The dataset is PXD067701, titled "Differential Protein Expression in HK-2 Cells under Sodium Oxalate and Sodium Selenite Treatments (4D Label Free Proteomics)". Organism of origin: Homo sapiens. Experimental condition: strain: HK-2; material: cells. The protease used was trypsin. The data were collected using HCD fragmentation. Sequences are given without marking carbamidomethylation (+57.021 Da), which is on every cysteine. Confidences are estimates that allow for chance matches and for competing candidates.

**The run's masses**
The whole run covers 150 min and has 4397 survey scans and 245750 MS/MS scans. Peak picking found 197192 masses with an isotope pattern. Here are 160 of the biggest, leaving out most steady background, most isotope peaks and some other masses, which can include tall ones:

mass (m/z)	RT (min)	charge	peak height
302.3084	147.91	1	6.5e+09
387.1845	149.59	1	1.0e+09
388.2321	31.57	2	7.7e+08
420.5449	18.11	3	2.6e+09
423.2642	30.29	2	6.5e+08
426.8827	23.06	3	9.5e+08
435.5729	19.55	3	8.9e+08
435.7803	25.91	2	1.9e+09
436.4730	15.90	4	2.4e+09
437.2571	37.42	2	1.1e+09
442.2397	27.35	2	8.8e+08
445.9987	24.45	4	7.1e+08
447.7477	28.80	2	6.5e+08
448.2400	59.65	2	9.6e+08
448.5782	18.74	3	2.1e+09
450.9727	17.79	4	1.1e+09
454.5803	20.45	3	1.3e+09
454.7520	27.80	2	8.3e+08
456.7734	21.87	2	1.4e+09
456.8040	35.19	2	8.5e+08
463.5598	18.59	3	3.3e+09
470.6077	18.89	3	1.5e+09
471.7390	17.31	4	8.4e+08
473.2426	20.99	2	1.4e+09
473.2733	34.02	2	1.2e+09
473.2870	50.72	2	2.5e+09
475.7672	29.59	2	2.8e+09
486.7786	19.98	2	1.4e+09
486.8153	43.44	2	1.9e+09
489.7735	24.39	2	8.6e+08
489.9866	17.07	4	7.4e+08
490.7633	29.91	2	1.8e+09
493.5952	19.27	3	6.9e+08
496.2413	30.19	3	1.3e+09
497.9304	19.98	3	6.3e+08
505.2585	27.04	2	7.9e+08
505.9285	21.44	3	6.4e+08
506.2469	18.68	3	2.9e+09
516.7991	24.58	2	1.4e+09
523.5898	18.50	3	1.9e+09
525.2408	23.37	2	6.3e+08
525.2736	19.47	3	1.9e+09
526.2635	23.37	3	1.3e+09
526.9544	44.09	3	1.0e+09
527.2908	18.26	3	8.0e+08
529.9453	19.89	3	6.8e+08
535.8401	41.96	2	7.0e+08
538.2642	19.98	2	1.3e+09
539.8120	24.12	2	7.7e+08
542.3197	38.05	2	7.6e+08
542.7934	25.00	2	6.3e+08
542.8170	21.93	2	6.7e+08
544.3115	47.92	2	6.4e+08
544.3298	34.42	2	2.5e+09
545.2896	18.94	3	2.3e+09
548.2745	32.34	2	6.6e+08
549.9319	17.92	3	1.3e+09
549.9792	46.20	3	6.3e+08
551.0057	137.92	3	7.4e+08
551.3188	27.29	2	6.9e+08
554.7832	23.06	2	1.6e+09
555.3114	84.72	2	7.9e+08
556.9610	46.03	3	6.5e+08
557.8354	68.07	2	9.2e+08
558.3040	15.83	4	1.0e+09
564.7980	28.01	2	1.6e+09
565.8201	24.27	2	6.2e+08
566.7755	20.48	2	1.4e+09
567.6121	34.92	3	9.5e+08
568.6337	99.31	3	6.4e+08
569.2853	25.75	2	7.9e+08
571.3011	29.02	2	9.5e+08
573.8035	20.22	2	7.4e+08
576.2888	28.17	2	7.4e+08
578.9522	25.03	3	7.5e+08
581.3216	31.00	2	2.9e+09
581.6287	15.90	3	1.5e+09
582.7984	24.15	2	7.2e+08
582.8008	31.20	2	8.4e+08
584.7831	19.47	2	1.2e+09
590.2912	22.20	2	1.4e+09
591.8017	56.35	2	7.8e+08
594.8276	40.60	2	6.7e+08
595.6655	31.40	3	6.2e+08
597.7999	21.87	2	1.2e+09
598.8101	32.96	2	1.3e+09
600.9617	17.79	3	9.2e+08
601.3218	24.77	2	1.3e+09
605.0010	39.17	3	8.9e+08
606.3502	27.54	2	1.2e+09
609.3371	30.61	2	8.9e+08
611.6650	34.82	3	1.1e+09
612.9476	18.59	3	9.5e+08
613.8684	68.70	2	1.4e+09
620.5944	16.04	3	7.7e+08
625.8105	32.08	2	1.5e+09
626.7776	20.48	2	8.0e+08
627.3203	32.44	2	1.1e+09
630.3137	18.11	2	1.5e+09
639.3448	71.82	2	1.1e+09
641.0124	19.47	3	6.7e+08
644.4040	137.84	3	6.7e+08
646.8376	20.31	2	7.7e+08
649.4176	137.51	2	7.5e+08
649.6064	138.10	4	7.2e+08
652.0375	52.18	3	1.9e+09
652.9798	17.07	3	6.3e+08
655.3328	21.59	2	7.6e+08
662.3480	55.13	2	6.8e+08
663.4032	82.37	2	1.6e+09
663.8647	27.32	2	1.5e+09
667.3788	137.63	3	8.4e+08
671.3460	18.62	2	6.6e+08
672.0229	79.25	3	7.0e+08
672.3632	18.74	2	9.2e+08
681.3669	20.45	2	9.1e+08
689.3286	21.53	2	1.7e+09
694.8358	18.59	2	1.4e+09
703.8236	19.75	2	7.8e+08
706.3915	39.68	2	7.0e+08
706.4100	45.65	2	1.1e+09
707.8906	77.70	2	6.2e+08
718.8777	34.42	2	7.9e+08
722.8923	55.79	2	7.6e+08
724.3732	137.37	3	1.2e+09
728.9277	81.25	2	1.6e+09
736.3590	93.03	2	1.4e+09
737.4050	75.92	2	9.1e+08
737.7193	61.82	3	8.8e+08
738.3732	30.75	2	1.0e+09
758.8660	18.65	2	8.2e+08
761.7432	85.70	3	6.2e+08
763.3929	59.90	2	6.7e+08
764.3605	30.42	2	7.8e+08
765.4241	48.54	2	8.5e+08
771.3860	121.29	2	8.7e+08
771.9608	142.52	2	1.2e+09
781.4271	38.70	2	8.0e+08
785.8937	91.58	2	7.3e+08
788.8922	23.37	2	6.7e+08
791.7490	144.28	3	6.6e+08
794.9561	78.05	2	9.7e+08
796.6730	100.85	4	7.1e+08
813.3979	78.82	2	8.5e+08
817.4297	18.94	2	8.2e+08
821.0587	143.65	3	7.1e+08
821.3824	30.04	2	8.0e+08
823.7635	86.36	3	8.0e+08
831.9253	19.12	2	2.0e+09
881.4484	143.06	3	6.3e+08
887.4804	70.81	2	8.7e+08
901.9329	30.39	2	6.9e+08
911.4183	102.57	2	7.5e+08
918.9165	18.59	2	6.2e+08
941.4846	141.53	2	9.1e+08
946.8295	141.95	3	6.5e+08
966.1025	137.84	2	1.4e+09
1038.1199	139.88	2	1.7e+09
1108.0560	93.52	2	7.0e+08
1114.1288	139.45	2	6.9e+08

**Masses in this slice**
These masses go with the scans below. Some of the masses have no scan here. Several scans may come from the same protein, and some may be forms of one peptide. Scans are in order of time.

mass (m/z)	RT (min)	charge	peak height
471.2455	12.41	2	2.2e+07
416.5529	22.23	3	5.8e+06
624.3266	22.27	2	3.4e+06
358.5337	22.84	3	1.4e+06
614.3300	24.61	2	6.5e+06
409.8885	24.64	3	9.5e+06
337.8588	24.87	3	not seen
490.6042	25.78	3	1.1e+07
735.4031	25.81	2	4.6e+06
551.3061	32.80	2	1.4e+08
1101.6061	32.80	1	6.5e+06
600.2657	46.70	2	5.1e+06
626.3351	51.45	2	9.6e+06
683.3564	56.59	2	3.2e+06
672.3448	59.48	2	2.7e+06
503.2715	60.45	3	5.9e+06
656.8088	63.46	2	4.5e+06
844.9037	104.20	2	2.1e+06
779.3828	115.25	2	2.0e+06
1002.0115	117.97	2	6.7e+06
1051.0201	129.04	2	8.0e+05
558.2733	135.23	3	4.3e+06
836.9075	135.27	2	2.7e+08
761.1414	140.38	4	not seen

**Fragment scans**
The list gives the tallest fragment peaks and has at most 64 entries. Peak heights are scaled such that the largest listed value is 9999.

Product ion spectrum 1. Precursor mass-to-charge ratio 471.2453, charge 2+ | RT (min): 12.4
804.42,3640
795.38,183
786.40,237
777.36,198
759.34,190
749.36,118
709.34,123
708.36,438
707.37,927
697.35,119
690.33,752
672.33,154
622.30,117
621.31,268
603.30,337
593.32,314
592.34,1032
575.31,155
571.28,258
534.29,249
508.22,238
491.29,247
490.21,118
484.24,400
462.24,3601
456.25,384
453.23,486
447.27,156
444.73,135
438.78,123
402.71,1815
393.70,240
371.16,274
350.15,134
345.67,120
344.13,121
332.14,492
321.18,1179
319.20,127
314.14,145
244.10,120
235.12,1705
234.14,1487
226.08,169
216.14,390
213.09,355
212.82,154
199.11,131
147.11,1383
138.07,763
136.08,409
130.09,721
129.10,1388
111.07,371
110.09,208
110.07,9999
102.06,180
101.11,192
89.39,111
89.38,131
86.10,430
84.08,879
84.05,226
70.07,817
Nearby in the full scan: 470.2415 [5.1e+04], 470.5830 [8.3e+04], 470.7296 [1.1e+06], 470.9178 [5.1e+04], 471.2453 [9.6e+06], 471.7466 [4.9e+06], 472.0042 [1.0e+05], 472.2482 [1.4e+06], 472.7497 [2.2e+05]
Candidates:
- HPDTGISSK: confident, 99%
Identified fragments: imm(H) = 110.07 | y(8) = 804.42 | precursor-H2O++ = 462.24 | y(8)++ = 402.71 | b(2) = 235.12 | y(1)-H2O = 129.10 | y(1) = 147.11 | y(3) = 321.18 | y(6) = 592.34 | y(7) = 707.37 | imm(K-NH3) = 84.08 | imm(P) = 70.07 | b(7)-H2O = 690.33 | y(1)-NH3 = 130.09 | b(3)-H2O = 332.14 | imm(L/I) = 86.10 | int(PDTGI) = 484.24 | y(2)-H2O = 216.14 | imm(H) iso1 = 111.07 | int(PD) = 213.09 | b(6)-H2O = 603.30 | int(PDTG) = 371.16 | b(6) = 621.31 | y(5) = 491.29 | y(8)-H2O++ = 393.70 | b(5) = 508.22 | b(8)-H2O = 777.36 | imm(K) = 101.11 | b(8) = 795.38 | y(6)-NH3 = 575.31 | int(PDT) = 314.14 | b(3) = 350.15 | y(7)-NH3++ = 345.67 | b(5)-H2O = 490.21

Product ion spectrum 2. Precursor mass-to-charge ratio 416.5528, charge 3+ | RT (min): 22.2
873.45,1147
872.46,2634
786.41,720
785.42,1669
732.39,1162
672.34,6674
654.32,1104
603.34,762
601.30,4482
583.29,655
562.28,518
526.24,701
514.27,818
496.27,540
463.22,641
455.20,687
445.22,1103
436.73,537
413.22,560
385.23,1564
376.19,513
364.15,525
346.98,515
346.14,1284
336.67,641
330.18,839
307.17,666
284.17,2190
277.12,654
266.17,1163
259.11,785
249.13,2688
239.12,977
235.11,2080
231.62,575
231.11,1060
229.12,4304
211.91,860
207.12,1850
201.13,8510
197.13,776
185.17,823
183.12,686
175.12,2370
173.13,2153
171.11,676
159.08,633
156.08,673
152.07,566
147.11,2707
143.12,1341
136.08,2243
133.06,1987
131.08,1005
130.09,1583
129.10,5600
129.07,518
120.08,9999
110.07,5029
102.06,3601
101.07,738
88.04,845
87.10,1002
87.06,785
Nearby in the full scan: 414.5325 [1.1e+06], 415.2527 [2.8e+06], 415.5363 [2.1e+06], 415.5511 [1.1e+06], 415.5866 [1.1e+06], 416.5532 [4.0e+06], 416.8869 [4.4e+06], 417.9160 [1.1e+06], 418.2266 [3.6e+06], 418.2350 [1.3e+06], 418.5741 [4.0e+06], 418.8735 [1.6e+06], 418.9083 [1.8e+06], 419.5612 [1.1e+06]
Candidates:
- VEFSIASETHK: confident, 99%
Identified fragments: imm(F) = 120.08 | a(2) = 201.13 | y(6) = 672.34 | y(1)-H2O = 129.10 | imm(H) = 110.07 | y(5) = 601.30 | b(2) = 229.12 | imm(E) = 102.06 | y(1) = 147.11 | y(4)-NH3++ = 249.13 | y(8) = 872.46 | y(2) = 284.17 | int(FS) = 235.11 | int(FS-CO) = 207.12 | y(7) = 785.42 | y(1)-NH3 = 130.09 | y(3) = 385.23 | int(EFS-H2O) = 346.14 | y(2)-H2O = 266.17 | y(6)-H2O = 654.32 | b(4)-H2O = 445.22 | int(AS-CO) = 131.08 | int(TH) = 239.12 | y(4) = 514.27 | int(EF-H2O) = 259.11 | int(SETH) = 455.20 | y(5)-H2O = 583.29 | int(EF) = 277.12 | b(4) = 463.22 | y(6)++ = 336.67 | int(AS) = 159.08 | y(8)++ = 436.73 | int(EFS) = 364.15 | b(3) = 376.19

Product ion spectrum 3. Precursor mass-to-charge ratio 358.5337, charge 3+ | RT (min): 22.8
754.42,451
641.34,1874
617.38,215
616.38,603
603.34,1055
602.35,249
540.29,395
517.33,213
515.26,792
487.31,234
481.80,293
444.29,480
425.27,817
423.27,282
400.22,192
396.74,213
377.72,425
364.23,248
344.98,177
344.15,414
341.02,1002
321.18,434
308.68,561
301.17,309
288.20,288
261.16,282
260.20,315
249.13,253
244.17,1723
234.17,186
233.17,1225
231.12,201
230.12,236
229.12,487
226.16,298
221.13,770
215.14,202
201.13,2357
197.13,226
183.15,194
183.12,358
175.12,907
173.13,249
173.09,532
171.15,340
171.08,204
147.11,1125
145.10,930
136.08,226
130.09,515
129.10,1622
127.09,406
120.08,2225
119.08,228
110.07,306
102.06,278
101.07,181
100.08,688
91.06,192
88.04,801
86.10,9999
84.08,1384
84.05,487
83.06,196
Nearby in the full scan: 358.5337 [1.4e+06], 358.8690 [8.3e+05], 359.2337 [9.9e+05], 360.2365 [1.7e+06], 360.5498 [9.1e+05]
Candidates:
- ATFITDHIR: confident, 99%
Identified fragments: imm(L/I) = 86.10 | imm(F) = 120.08 | y(5) = 641.34 | int(FI-CO) = 233.17 | a(2) = 145.10 | y(1) = 175.12 | y(3) = 425.27 | imm(D) = 88.04 | int(TF-CO) = 221.13 | b(2) = 173.09 | y(6) = 754.42 | y(5)++ = 321.18 | y(6)++ = 377.72 | y(4) = 540.29 | y(7)+++ = 301.17 | imm(H) = 110.07 | y(2) = 288.20 | int(FI) = 261.16 | int(TF) = 249.13 | int(IT-H2O) = 197.13 | int(IT) = 215.14 | int(TF-H2O) = 231.12

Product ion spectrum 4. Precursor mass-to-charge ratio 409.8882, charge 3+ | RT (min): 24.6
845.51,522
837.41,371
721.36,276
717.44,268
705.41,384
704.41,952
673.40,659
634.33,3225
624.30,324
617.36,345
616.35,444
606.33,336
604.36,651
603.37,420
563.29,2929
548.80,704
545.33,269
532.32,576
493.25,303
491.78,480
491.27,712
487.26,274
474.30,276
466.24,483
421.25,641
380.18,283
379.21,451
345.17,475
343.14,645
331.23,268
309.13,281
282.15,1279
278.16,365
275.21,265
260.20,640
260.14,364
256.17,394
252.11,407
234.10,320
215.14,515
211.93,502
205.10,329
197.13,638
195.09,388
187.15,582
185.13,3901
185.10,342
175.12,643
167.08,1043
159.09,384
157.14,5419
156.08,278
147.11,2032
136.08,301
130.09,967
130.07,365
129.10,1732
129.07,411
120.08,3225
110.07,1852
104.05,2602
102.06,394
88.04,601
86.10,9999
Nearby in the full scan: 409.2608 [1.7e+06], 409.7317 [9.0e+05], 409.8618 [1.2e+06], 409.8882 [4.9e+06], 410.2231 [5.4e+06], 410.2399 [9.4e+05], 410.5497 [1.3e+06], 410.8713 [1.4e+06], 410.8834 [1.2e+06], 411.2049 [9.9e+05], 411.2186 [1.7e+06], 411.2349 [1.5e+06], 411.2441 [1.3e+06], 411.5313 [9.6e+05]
Candidates:
- MGGHGALICALK: confident, 98%
Identified fragments: imm(L/I) = 86.10 | imm(M) = 104.05 | y(1) = 147.11 | imm(H) = 110.07 | y(1)-H2O = 129.10 | y(1)-NH3 = 130.09 | y(4) = 491.27 | y(11)++ = 548.80 | y(5) = 604.36 | y(2) = 260.20 | y(8) = 845.51 | y(9)++ = 491.78 | int(GGH) = 252.11 | b(7) = 624.30 | y(6) = 717.44

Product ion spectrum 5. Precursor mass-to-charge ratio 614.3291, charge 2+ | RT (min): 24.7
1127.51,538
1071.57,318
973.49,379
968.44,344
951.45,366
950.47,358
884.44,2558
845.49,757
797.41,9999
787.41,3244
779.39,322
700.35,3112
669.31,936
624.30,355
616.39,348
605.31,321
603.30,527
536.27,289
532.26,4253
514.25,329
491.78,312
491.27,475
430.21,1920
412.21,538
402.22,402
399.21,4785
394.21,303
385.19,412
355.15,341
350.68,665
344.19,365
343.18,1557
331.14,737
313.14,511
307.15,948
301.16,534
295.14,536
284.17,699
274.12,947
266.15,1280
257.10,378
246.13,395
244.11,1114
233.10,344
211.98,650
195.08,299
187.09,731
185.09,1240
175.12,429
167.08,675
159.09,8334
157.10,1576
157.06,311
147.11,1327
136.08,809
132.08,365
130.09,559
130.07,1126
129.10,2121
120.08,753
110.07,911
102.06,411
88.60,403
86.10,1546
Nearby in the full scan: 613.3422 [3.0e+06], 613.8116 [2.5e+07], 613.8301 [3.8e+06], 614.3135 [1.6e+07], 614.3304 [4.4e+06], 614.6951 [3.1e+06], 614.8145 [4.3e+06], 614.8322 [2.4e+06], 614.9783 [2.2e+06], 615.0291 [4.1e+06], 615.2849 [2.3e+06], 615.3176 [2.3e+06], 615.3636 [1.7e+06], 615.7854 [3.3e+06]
The same neutral mass as scan 4, at another charge and at about the same time. Shared peaks include that scan's b(7), y(1), y(4) and y(9)++.
Candidates:
- MGGHGALICALK: leaning, 75%
- another sequence or form: doubtful, 25%
Identified fragments: b(11)-H2O++ = 532.26 | y(1)-H2O = 129.10 | imm(L/I) = 86.10 | y(1) = 147.11 | imm(H) = 110.07 | y(8) = 845.49 | y(1)-NH3 = 130.09 | y(4) = 491.27 | b(7) = 624.30 | b(10) = 968.44 | precursor-H2O++ = 605.31 | y(9)++ = 491.78

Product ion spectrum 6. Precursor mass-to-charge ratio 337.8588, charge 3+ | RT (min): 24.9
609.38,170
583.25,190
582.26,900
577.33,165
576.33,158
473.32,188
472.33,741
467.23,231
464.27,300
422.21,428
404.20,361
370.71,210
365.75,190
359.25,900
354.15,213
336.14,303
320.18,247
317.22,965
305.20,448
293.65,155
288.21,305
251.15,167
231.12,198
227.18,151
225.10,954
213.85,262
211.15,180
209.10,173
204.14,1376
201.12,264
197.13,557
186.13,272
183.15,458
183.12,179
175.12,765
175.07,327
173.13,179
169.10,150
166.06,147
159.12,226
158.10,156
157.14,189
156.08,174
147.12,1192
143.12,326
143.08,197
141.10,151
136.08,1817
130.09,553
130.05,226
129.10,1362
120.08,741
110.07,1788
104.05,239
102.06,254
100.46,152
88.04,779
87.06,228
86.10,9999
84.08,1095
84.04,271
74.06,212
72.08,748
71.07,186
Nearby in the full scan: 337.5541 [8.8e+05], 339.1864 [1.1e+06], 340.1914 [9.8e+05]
Candidates:
- SHLEDILGK: confident, 98%
Identified fragments: imm(L/I) = 86.10 | imm(H) = 110.07 | y(2) = 204.14 | y(1)-H2O = 129.10 | y(1) = 147.12 | imm(K-NH3) = 84.08 | y(3) = 317.22 | b(2) = 225.10 | b(5) = 582.26 | imm(D) = 88.04 | y(1)-NH3 = 130.09 | y(2)-H2O = 186.13 | imm(E-H2O) = 84.04 | imm(E) = 102.06 | b(3)-H2O = 320.18 | b(4) = 467.23 | y(3)++ = 159.12 | y(1)++ = 74.06 | int(HL) = 251.15 | int(IL) = 227.18

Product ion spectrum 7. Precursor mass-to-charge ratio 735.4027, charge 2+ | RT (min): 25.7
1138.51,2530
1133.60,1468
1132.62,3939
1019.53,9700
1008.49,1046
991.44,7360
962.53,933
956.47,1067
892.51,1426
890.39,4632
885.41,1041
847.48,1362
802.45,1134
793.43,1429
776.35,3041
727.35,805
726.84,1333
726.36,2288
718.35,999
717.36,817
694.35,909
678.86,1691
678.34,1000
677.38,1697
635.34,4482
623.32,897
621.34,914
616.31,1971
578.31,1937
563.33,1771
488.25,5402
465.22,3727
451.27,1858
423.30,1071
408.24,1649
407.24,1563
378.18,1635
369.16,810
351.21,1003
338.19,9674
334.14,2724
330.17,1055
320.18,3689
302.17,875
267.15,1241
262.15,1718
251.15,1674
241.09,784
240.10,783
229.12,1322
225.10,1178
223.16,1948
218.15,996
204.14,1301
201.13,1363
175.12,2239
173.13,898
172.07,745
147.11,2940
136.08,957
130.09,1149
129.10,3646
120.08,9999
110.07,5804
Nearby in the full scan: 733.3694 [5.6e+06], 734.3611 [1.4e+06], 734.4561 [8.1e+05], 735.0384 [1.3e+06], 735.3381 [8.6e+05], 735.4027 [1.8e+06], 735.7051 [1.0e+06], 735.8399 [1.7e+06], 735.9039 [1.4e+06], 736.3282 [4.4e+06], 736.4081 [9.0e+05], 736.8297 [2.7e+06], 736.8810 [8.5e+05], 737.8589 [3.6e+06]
Candidates:
- LSHIGDAVVISCAK: confident, 99%
Identified fragments: y(10) = 1019.53 | b(3) = 338.19 | imm(H) = 110.07 | y(12)++ = 635.34 | y(11) = 1132.62 | y(4) = 465.22 | b(3)-H2O = 320.18 | y(1)-H2O = 129.10 | y(1) = 147.11 | int(HI-CO) = 223.16 | y(5) = 578.31 | b(4) = 451.27 | y(6) = 677.38 | y(13)++ = 678.86 | int(HI) = 251.15 | y(3) = 378.18 | b(8) = 793.43 | b(9) = 892.51 | b(2) = 201.13 | y(8) = 847.48 | int(SH) = 225.10 | y(1)-NH3 = 130.09 | y(2) = 218.15 | b(7) = 694.35 | a(2) = 173.13 | b(6) = 623.32

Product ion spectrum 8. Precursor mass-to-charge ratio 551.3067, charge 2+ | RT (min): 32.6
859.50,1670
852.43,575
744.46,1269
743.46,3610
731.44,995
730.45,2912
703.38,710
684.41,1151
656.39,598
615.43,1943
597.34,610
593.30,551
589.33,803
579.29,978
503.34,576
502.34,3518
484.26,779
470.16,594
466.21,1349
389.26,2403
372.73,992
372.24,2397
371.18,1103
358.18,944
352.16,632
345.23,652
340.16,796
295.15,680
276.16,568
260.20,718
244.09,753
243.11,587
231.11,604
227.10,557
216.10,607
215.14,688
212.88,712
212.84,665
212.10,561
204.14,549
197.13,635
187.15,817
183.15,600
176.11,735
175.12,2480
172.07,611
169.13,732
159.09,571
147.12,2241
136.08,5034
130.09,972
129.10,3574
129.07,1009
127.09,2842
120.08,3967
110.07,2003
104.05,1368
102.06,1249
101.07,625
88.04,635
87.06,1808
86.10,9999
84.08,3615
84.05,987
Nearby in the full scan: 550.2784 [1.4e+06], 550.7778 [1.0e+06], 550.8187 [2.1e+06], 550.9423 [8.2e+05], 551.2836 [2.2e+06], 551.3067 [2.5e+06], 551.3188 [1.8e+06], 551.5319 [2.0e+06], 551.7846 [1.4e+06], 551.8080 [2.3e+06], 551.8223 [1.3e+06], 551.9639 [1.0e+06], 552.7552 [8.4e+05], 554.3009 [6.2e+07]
Candidates:
- AGNEDIITLR: confident, 99%
Identified fragments: imm(L/I) = 86.10 | y(4) = 502.34 | y(6) = 730.45 | y(1) = 175.12 | y(3) = 389.26 | y(5) = 615.43 | imm(N) = 87.06 | y(7) = 859.50 | imm(E) = 102.06 | b(2) = 129.07 | imm(E-H2O) = 84.05 | imm(D) = 88.04 | a(2) = 101.07 | b(5)-NH3 = 470.16 | b(3) = 243.11

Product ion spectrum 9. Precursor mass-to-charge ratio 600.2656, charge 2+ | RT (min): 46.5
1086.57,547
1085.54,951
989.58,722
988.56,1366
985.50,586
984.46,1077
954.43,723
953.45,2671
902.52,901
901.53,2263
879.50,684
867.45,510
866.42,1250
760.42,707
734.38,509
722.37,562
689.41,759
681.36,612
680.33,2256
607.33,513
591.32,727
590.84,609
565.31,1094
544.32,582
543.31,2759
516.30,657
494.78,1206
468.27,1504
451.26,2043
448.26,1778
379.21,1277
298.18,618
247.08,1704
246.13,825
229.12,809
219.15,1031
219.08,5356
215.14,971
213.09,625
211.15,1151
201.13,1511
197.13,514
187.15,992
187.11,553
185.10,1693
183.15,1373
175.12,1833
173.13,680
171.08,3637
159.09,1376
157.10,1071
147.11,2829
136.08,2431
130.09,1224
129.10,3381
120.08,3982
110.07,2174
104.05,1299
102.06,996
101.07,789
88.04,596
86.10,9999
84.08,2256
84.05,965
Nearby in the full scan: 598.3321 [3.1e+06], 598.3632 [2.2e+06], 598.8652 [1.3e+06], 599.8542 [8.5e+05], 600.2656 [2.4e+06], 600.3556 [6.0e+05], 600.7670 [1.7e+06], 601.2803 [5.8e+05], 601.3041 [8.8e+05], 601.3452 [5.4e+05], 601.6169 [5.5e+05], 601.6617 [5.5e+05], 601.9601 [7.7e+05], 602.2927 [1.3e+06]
Candidates:
- DMSWDSVTMK: confident, 99%
Identified fragments: a(2) = 219.08 | y(1)-H2O = 129.10 | y(1) = 147.11 | y(8) = 953.45 | imm(K-NH3) = 84.08 | y(6) = 680.33 | b(2) = 247.08 | imm(W) = 159.09 | imm(M) = 104.05 | y(3) = 379.21 | y(7) = 866.42 | y(1)-NH3 = 130.09 | y(5) = 565.31 | a(1) = 88.04

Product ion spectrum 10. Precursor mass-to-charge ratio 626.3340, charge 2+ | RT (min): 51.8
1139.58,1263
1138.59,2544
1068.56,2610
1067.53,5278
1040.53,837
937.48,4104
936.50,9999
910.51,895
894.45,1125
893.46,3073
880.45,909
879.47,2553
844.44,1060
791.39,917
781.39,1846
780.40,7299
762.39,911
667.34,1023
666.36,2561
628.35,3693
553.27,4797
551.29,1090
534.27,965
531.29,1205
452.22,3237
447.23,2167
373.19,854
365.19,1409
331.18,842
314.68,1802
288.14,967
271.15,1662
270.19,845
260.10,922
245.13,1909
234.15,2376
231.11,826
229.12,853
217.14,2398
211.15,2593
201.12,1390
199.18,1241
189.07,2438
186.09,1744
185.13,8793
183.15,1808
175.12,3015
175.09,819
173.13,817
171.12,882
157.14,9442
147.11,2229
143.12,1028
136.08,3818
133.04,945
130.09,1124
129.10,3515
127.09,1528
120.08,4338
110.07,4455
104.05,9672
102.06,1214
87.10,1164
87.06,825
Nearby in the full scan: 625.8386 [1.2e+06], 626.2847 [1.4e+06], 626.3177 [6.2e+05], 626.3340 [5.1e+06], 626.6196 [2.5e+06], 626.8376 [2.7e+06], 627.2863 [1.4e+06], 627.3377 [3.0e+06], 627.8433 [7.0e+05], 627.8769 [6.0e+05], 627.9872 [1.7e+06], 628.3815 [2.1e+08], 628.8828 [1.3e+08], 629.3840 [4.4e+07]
Candidates:
- LAMGVNLTSMSK: confident, 99%
Identified fragments: y(9) = 936.50 | imm(M) = 104.05 | a(2) = 157.14 | b(2) = 185.13 | y(7) = 780.40 | y(10) = 1067.53 | y(5) = 553.27 | y(1)-H2O = 129.10 | y(4) = 452.22 | y(6) = 666.36 | y(8) = 879.47 | int(MG) = 189.07 | y(2) = 234.15 | y(1) = 147.11 | y(3) = 365.19 | y(1)-NH3 = 130.09 | int(MGV) = 288.14 | y(10)++ = 534.27 | y(7)-H2O = 762.39 | b(4) = 373.19 | imm(N) = 87.06

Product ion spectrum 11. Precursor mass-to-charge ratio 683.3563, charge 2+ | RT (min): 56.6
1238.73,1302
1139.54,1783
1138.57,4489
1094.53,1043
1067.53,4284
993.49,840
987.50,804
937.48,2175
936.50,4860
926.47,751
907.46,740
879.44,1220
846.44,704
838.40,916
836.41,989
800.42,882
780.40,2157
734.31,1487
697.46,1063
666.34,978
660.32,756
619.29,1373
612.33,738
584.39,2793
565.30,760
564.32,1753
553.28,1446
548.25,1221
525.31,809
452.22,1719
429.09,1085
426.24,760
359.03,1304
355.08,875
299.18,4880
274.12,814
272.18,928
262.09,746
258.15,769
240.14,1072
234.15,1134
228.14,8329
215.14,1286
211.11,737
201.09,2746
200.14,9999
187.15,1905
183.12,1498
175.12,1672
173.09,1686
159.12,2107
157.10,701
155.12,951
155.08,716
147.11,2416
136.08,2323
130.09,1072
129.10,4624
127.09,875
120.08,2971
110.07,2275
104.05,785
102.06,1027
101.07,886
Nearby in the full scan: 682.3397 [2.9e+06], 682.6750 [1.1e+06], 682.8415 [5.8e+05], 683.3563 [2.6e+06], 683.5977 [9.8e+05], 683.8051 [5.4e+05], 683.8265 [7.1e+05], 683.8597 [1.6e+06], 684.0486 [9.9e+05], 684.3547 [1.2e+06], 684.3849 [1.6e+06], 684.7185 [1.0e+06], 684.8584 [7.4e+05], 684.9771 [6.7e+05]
Compared with scan 10, the neutral mass is about 114.04 Da heavier. Shared peaks include scan 10's y(1), y(2), y(4), y(5), y(6), y(7), y(9) and y(10). Shifted by that mass: scan 10's b(2) to 299.18 (b(3) here).
Candidates:
- NLAMGVNLTSMSK: confident, 99%
Identified fragments: a(2) = 200.14 | b(2) = 228.14 | b(3) = 299.18 | y(9) = 936.50 | y(1)-H2O = 129.10 | y(11) = 1138.57 | y(10) = 1067.53 | y(1) = 147.11 | y(7) = 780.40 | int(LT-CO) = 187.15 | y(4) = 452.22 | y(5) = 553.28 | int(LT) = 215.14 | y(2) = 234.15 | y(1)-NH3 = 130.09 | y(6) = 666.34 | imm(M) = 104.05 | b(2)-NH3 = 211.11 | int(GV) = 157.10

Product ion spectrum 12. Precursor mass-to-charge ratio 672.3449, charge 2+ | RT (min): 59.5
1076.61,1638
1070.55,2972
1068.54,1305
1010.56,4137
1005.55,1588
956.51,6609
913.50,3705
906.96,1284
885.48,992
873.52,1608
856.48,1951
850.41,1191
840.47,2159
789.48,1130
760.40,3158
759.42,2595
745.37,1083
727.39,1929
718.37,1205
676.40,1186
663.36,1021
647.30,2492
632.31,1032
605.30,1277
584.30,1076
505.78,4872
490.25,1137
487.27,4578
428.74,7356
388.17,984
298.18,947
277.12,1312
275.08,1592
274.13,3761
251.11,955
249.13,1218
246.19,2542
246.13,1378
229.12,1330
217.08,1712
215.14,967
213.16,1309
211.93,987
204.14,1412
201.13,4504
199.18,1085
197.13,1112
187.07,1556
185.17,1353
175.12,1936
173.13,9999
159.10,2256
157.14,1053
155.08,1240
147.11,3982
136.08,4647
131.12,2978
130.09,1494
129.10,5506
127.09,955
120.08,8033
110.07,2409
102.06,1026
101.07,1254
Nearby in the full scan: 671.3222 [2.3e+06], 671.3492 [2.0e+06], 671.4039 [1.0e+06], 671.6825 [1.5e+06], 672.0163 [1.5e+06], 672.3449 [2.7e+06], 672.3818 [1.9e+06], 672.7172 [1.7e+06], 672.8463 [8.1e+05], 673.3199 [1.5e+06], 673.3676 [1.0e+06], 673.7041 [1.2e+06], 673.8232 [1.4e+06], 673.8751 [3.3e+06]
Candidates:
- ICNPVLCPWGK: confident, 99%
Identified fragments: y(8) = 956.51 | y(1)-H2O = 129.10 | y(4) = 487.27 | y(1) = 147.11 | b(2) = 274.13 | y(6) = 760.40 | y(9) = 1070.55 | y(5) = 647.30 | imm(W) = 159.10 | y(1)-NH3 = 130.09 | y(2) = 204.14 | a(2) = 246.13 | b(5) = 584.30 | b(3) = 388.17

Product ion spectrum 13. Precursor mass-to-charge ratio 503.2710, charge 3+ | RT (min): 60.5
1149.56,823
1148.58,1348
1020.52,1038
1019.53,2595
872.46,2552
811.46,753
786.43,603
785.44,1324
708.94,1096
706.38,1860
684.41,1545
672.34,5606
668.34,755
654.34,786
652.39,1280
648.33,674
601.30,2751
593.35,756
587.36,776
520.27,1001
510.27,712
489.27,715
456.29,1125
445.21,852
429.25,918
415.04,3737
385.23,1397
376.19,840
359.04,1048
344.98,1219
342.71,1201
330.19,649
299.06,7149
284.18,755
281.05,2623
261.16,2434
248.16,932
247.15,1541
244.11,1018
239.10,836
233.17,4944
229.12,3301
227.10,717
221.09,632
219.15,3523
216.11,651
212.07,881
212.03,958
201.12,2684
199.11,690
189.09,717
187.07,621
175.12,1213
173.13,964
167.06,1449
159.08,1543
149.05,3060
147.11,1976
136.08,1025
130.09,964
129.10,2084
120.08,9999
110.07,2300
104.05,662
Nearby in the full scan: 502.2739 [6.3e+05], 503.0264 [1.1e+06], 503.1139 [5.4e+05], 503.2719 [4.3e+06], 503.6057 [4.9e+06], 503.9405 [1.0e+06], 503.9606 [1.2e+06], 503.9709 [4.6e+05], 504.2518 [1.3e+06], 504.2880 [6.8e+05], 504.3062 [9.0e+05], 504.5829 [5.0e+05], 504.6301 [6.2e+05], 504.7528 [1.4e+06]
Compared with scan 2, this peptide measures about 260.15 Da heavier. Shared peaks include that scan's y(1), y(3), y(5), y(6) and y(8). Moved by the same mass: that scan's b(2) to 489.27 (b(4) here).
Candidates:
- IFVEFSIASETHK: confident, 99%
Identified fragments: imm(F) = 120.08 | y(6) = 672.34 | a(2) = 233.17 | y(5) = 601.30 | y(9) = 1019.53 | y(8) = 872.46 | b(2) = 261.16 | imm(H) = 110.07 | y(1)-H2O = 129.10 | y(1) = 147.11 | y(3) = 385.23 | y(10) = 1148.58 | y(1)-NH3 = 130.09 | b(4) = 489.27 | y(9)++ = 510.27

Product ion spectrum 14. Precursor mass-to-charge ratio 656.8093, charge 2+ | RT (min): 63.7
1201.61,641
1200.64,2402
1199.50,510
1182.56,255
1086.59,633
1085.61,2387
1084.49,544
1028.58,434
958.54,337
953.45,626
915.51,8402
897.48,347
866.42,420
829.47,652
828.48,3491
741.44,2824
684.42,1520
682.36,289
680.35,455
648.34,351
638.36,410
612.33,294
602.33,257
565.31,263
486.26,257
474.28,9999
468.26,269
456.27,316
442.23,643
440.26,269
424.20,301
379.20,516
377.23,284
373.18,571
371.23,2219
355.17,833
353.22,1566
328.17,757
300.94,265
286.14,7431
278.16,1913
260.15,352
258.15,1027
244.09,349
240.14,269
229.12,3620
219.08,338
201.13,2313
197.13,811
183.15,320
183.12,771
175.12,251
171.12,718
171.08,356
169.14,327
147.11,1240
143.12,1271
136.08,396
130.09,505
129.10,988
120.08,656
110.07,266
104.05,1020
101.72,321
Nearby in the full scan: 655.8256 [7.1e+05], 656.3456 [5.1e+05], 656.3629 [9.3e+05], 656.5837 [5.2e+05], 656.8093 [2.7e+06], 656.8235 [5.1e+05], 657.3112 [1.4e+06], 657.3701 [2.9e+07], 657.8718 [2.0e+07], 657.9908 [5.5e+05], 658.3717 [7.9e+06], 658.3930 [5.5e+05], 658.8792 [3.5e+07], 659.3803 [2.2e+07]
Against scan 9, this peptide measures about 113.09 Da heavier. Recurring here: that scan's y(1), y(3), y(5), y(7) and y(8).
Candidates:
- IDMSWDSVTMK: confident, 99%
Identified fragments: b(2) = 229.12 | a(2) = 201.13 | y(2) = 278.16 | y(1) = 147.11 | imm(M) = 104.05 | y(1)-H2O = 129.10 | y(8) = 953.45 | y(9) = 1084.49 | y(3) = 379.20 | y(1)-NH3 = 130.09 | y(7) = 866.42 | y(2)-H2O = 260.15 | y(5) = 565.31

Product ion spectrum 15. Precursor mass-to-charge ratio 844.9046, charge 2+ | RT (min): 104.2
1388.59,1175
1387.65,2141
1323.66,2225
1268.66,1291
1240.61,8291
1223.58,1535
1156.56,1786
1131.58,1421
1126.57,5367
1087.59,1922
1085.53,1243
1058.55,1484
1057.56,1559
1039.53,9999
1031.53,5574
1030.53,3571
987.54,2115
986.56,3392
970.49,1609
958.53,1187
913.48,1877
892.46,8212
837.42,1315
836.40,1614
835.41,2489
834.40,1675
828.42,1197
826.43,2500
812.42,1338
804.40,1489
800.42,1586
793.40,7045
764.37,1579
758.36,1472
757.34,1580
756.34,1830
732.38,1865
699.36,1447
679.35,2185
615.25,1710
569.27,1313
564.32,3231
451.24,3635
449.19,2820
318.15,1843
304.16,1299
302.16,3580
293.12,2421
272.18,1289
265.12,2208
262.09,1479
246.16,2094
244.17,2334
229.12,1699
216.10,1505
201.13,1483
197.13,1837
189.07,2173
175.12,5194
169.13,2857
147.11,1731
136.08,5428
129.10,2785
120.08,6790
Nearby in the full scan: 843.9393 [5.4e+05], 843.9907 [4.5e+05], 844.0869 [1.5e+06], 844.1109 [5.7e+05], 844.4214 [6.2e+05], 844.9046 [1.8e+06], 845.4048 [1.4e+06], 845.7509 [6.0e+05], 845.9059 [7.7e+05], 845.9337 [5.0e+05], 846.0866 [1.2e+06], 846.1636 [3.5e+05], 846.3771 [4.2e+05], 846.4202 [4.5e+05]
Candidates:
- MGIM[+15.9949]NSFVNDIFER: confident, 99%
Identified fragments: y(8) = 1039.53 | y(10) = 1240.61 | y(7) = 892.46 | y(6) = 793.40 | imm(F) = 120.08 | y(9) = 1126.57 | y(1) = 175.12 | y(3) = 451.24 | b(3) = 302.16 | y(4) = 564.32 | y(11)-CH4SO = 1323.66 | y(5) = 679.35 | b(2) = 189.07 | y(11) = 1387.65 | int(GIM[+15.9949]) = 318.15 | y(10)-NH3 = 1223.58 | y(2) = 304.16

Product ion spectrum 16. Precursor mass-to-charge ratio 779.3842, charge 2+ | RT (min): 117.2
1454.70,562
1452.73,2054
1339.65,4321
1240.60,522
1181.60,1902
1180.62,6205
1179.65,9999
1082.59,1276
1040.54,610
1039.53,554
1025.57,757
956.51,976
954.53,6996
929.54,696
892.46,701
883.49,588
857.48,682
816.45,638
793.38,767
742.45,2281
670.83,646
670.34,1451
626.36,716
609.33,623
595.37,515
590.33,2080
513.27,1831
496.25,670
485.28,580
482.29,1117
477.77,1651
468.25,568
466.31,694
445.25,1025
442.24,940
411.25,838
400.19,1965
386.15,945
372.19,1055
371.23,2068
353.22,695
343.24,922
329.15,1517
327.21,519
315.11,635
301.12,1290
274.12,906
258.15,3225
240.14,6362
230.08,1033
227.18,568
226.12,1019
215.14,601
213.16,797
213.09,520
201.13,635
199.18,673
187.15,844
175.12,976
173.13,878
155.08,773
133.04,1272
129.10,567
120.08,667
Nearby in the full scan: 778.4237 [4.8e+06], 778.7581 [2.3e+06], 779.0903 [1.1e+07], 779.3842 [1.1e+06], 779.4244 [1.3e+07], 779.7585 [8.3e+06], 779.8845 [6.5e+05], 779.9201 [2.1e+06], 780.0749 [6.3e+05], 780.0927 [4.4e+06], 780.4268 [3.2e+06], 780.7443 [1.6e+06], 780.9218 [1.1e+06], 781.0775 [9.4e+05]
Against scan 15, this peptide measures about 131.04 Da lighter. Shared peaks include that scan's y(1), y(6), y(7), y(8) and y(10).
Candidates:
- GIM[+15.9949]NSFVNDIFER: leaning, 65%
- another sequence or form: doubtful, 35%
Identified fragments: y(1) = 175.12 | y(6) = 793.38 | y(7) = 892.46 | imm(F) = 120.08 | y(8) iso1 = 1040.54 | y(8) = 1039.53 | y(10) = 1240.60

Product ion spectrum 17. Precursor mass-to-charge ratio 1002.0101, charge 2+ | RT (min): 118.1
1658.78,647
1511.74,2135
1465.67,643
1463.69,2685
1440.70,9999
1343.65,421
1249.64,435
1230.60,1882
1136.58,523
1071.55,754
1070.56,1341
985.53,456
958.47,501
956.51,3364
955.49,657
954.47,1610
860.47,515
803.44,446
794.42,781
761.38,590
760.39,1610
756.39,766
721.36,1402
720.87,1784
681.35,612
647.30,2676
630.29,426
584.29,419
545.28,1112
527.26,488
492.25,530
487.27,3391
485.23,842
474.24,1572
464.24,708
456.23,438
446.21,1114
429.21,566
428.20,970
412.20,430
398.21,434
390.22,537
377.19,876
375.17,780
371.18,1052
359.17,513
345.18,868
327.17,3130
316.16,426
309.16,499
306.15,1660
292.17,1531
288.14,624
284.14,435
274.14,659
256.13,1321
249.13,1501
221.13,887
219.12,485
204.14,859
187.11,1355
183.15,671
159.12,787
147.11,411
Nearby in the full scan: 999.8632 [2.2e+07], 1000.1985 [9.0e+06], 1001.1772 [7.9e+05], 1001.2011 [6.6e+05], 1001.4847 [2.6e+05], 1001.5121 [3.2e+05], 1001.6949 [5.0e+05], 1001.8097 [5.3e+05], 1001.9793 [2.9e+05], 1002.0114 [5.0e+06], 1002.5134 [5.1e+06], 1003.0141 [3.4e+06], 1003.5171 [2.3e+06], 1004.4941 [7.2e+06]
Compared with scan 12, this peptide measures about 659.33 Da heavier. Shared peaks include scan 12's y(1), y(2), y(4), y(5), y(6), y(8) and y(9).
Candidates:
- SVSAFAPICNPVLCPWGK: confident, 99%
Identified fragments: y(4) = 487.27 | y(8) = 956.51 | b(4)-H2O = 327.17 | y(5) = 647.30 | y(10) = 1230.60 | y(12)++ = 720.87 | int(SAF) = 306.15 | y(6) = 760.39 | b(5)-H2O = 474.24 | b(2) = 187.11 | y(9) = 1070.56 | b(3)-H2O = 256.13 | b(6)-H2O = 545.28 | int(PIC) = 371.18 | int(SAFA) = 377.19 | b(4) = 345.18 | y(2) = 204.14 | int(PICN) = 485.23 | a(2) = 159.12 | y(13)++ = 756.39 | b(3) = 274.14 | int(SAF-H2O) = 288.14 | int(PICNPV) = 681.35 | y(3) = 390.22 | b(5) = 492.25 | y(9)-NH3++ = 527.26 | int(AF) = 219.12 | int(PW) = 284.14 | y(1) = 147.11

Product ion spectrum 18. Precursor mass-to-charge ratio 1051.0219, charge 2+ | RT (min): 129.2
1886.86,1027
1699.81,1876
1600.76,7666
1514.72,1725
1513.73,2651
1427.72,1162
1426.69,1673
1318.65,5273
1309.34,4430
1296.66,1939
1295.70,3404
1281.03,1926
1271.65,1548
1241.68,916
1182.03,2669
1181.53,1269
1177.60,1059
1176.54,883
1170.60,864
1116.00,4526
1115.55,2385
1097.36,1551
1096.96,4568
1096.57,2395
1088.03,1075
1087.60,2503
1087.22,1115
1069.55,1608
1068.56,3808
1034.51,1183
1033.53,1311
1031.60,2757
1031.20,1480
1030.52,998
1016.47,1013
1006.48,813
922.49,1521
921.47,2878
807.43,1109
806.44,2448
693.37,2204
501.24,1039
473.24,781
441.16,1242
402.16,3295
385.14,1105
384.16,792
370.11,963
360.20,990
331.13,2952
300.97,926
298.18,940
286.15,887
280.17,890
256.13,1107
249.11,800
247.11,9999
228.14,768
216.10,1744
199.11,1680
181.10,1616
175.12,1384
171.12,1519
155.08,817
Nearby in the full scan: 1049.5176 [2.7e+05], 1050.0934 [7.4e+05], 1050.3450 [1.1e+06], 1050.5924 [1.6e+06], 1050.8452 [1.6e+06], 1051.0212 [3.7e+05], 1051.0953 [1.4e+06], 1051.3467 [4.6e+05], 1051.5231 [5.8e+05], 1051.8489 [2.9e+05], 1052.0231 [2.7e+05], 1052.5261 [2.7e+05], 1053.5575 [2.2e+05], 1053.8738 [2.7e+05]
Candidates:
- SQDAVSSMNLFDLGGQYLR: confident, 99%
Identified fragments: y(14) = 1600.76 | y(9) = 1068.56 | y(11) = 1295.70 | b(4) = 402.16 | b(3) = 331.13 | y(8) = 921.47 | y(13) = 1513.73 | y(7) = 806.44 | y(6) = 693.37 | b(2) = 216.10 | y(12) = 1426.69 | y(1) = 175.12 | b(5) = 501.24 | b(4)-H2O = 384.16

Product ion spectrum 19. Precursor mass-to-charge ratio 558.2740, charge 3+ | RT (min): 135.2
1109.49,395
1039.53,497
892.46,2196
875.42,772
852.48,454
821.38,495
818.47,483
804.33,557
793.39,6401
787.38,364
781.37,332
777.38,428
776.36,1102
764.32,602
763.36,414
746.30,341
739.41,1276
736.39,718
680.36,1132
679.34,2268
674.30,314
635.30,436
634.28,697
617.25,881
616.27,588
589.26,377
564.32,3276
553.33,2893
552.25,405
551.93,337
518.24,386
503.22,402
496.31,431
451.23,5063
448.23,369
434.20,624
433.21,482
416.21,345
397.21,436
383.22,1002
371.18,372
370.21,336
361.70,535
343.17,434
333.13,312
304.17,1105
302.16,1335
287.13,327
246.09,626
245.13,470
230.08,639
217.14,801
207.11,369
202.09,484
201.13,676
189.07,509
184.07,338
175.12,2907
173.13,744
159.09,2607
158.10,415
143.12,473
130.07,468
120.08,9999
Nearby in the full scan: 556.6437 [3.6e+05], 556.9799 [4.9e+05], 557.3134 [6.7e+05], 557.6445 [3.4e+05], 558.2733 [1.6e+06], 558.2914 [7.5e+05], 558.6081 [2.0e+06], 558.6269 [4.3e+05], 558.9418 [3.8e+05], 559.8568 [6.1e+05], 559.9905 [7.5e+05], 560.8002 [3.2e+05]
Against scan 15, this peptide measures about 15.99 Da lighter. Shared peaks include that scan's y(1), y(2), y(3), y(4), y(5), y(6), y(7) and y(8).
Candidates:
- MGIMNSFVNDIFER: confident, 99%
Identified fragments: imm(F) = 120.08 | y(6) = 793.39 | y(3) = 451.23 | y(4) = 564.32 | y(1) = 175.12 | y(5) = 679.34 | y(7) = 892.46 | b(3) = 302.16 | y(2) = 304.17 | y(6)-NH3 = 776.36 | b(6)-NH3 = 617.25 | int(IM-CO) = 217.14 | y(7)-NH3 = 875.42 | b(6) = 634.28 | int(ND) = 230.08 | int(MN) = 246.09 | y(3)-NH3 = 434.20 | b(7)-NH3 = 764.32 | b(6)-H2O = 616.27 | b(2) = 189.07 | y(8) = 1039.53 | int(NS) = 202.09 | int(IM) = 245.13 | int(NDI) = 343.17 | y(1)-NH3 = 158.10 | b(10) = 1109.49 | int(NS-H2O) = 184.07 | y(2)-NH3 = 287.13 | int(MNS) = 333.13

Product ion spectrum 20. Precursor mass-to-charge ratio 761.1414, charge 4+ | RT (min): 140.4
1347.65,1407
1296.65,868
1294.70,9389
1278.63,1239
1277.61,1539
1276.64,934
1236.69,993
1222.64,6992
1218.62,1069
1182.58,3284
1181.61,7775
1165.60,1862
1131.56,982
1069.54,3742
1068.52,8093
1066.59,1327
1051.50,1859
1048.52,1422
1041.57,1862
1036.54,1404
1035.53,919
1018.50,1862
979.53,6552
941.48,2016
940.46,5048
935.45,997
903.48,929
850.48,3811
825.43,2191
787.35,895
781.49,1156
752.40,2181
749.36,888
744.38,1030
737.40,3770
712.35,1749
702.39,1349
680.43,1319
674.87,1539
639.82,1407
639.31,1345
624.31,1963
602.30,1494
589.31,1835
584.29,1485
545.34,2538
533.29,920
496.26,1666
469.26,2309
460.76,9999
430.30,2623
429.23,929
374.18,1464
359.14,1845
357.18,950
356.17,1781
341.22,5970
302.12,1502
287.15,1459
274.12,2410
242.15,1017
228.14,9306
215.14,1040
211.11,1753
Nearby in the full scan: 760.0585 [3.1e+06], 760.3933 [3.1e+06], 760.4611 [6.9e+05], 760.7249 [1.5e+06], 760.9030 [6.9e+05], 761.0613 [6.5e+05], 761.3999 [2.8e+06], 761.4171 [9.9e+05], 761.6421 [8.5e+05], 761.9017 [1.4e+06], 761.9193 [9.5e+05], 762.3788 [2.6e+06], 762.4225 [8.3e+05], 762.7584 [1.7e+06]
Candidates:
- QLGLHPNWQFVDVYGMDPELLSMVPR: tentative, 60%
- another sequence or form: tentative, 40%
Identified fragments: y(9) = 1041.57 | y(5) = 589.31 | b(10)-H2O++ = 602.30 | y(18)++ = 1048.52 | y(6) = 702.39 | b(2) = 242.15

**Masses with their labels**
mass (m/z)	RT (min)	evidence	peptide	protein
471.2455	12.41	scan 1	HPDTGISSK	H2BC26 (or a close relative)
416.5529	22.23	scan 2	VEFSIASETHK	PUF60
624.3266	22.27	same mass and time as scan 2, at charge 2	VEFSIASETHK	PUF60
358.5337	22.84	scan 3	ATFITDHIR	ESD
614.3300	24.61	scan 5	MGGHGALICALK (uncertain)	ESD, if the peptide is right
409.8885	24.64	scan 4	MGGHGALICALK	ESD
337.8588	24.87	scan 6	SHLEDILGK	SUN1
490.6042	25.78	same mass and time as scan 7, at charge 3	LSHIGDAVVISCAK	PCNA
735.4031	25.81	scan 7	LSHIGDAVVISCAK	PCNA
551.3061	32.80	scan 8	AGNEDIITLR	PCNA
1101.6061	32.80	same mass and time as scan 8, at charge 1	AGNEDIITLR	PCNA
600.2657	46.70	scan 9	DMSWDSVTMK	PUF60
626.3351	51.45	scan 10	LAMGVNLTSMSK	PCNA
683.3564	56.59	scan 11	NLAMGVNLTSMSK	PCNA
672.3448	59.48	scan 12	ICNPVLCPWGK	ESD
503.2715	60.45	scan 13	IFVEFSIASETHK	PUF60
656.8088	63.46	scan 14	IDMSWDSVTMK	PUF60
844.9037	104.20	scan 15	MGIM[+15.9949]NSFVNDIFER	H2BC26 (or a close relative)
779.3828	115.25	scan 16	GIM[+15.9949]NSFVNDIFER (uncertain)	H2BC26 (or a close relative), if the peptide is right
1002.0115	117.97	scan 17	SVSAFAPICNPVLCPWGK	ESD
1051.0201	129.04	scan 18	SQDAVSSMNLFDLGGQYLR	PUF60
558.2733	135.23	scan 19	MGIMNSFVNDIFER	H2BC26 (or a close relative)
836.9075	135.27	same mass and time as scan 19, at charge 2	MGIMNSFVNDIFER	H2BC26 (or a close relative)
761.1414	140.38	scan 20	QLGLHPNWQFVDVYGMDPELLSMVPR (uncertain)	UCHL3, if the peptide is right

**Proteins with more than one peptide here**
- Scans 1, 15 and 19: 2 peptides of Histone H2B type 3-B (H2BC26, Q8N257). These scans cover residues 50-58 and 60-73 of its 126 residues. Each could also come from a close relative. Scan 16 may belong here too.
- Scans 2, 9, 13, 14 and 18: 5 peptides of Poly(U)-binding-splicing factor PUF60 (PUF60, Q9UHX1). These scans cover residues 158-168, 280-298 and 515-527 of its 559 residues.
- Scans 3, 4, 12 and 17: 4 peptides of S-formylglutathione hydrolase (ESD, P10768). These scans cover residues 150-161, 168-185 and 266-274 of its 282 residues. Scan 5 may belong here too.
- Scans 7, 8, 10 and 11: 4 peptides of Proliferating cell nuclear antigen (PCNA, P12004). These scans cover residues 65-77, 82-91 and 151-164 of its 261 residues.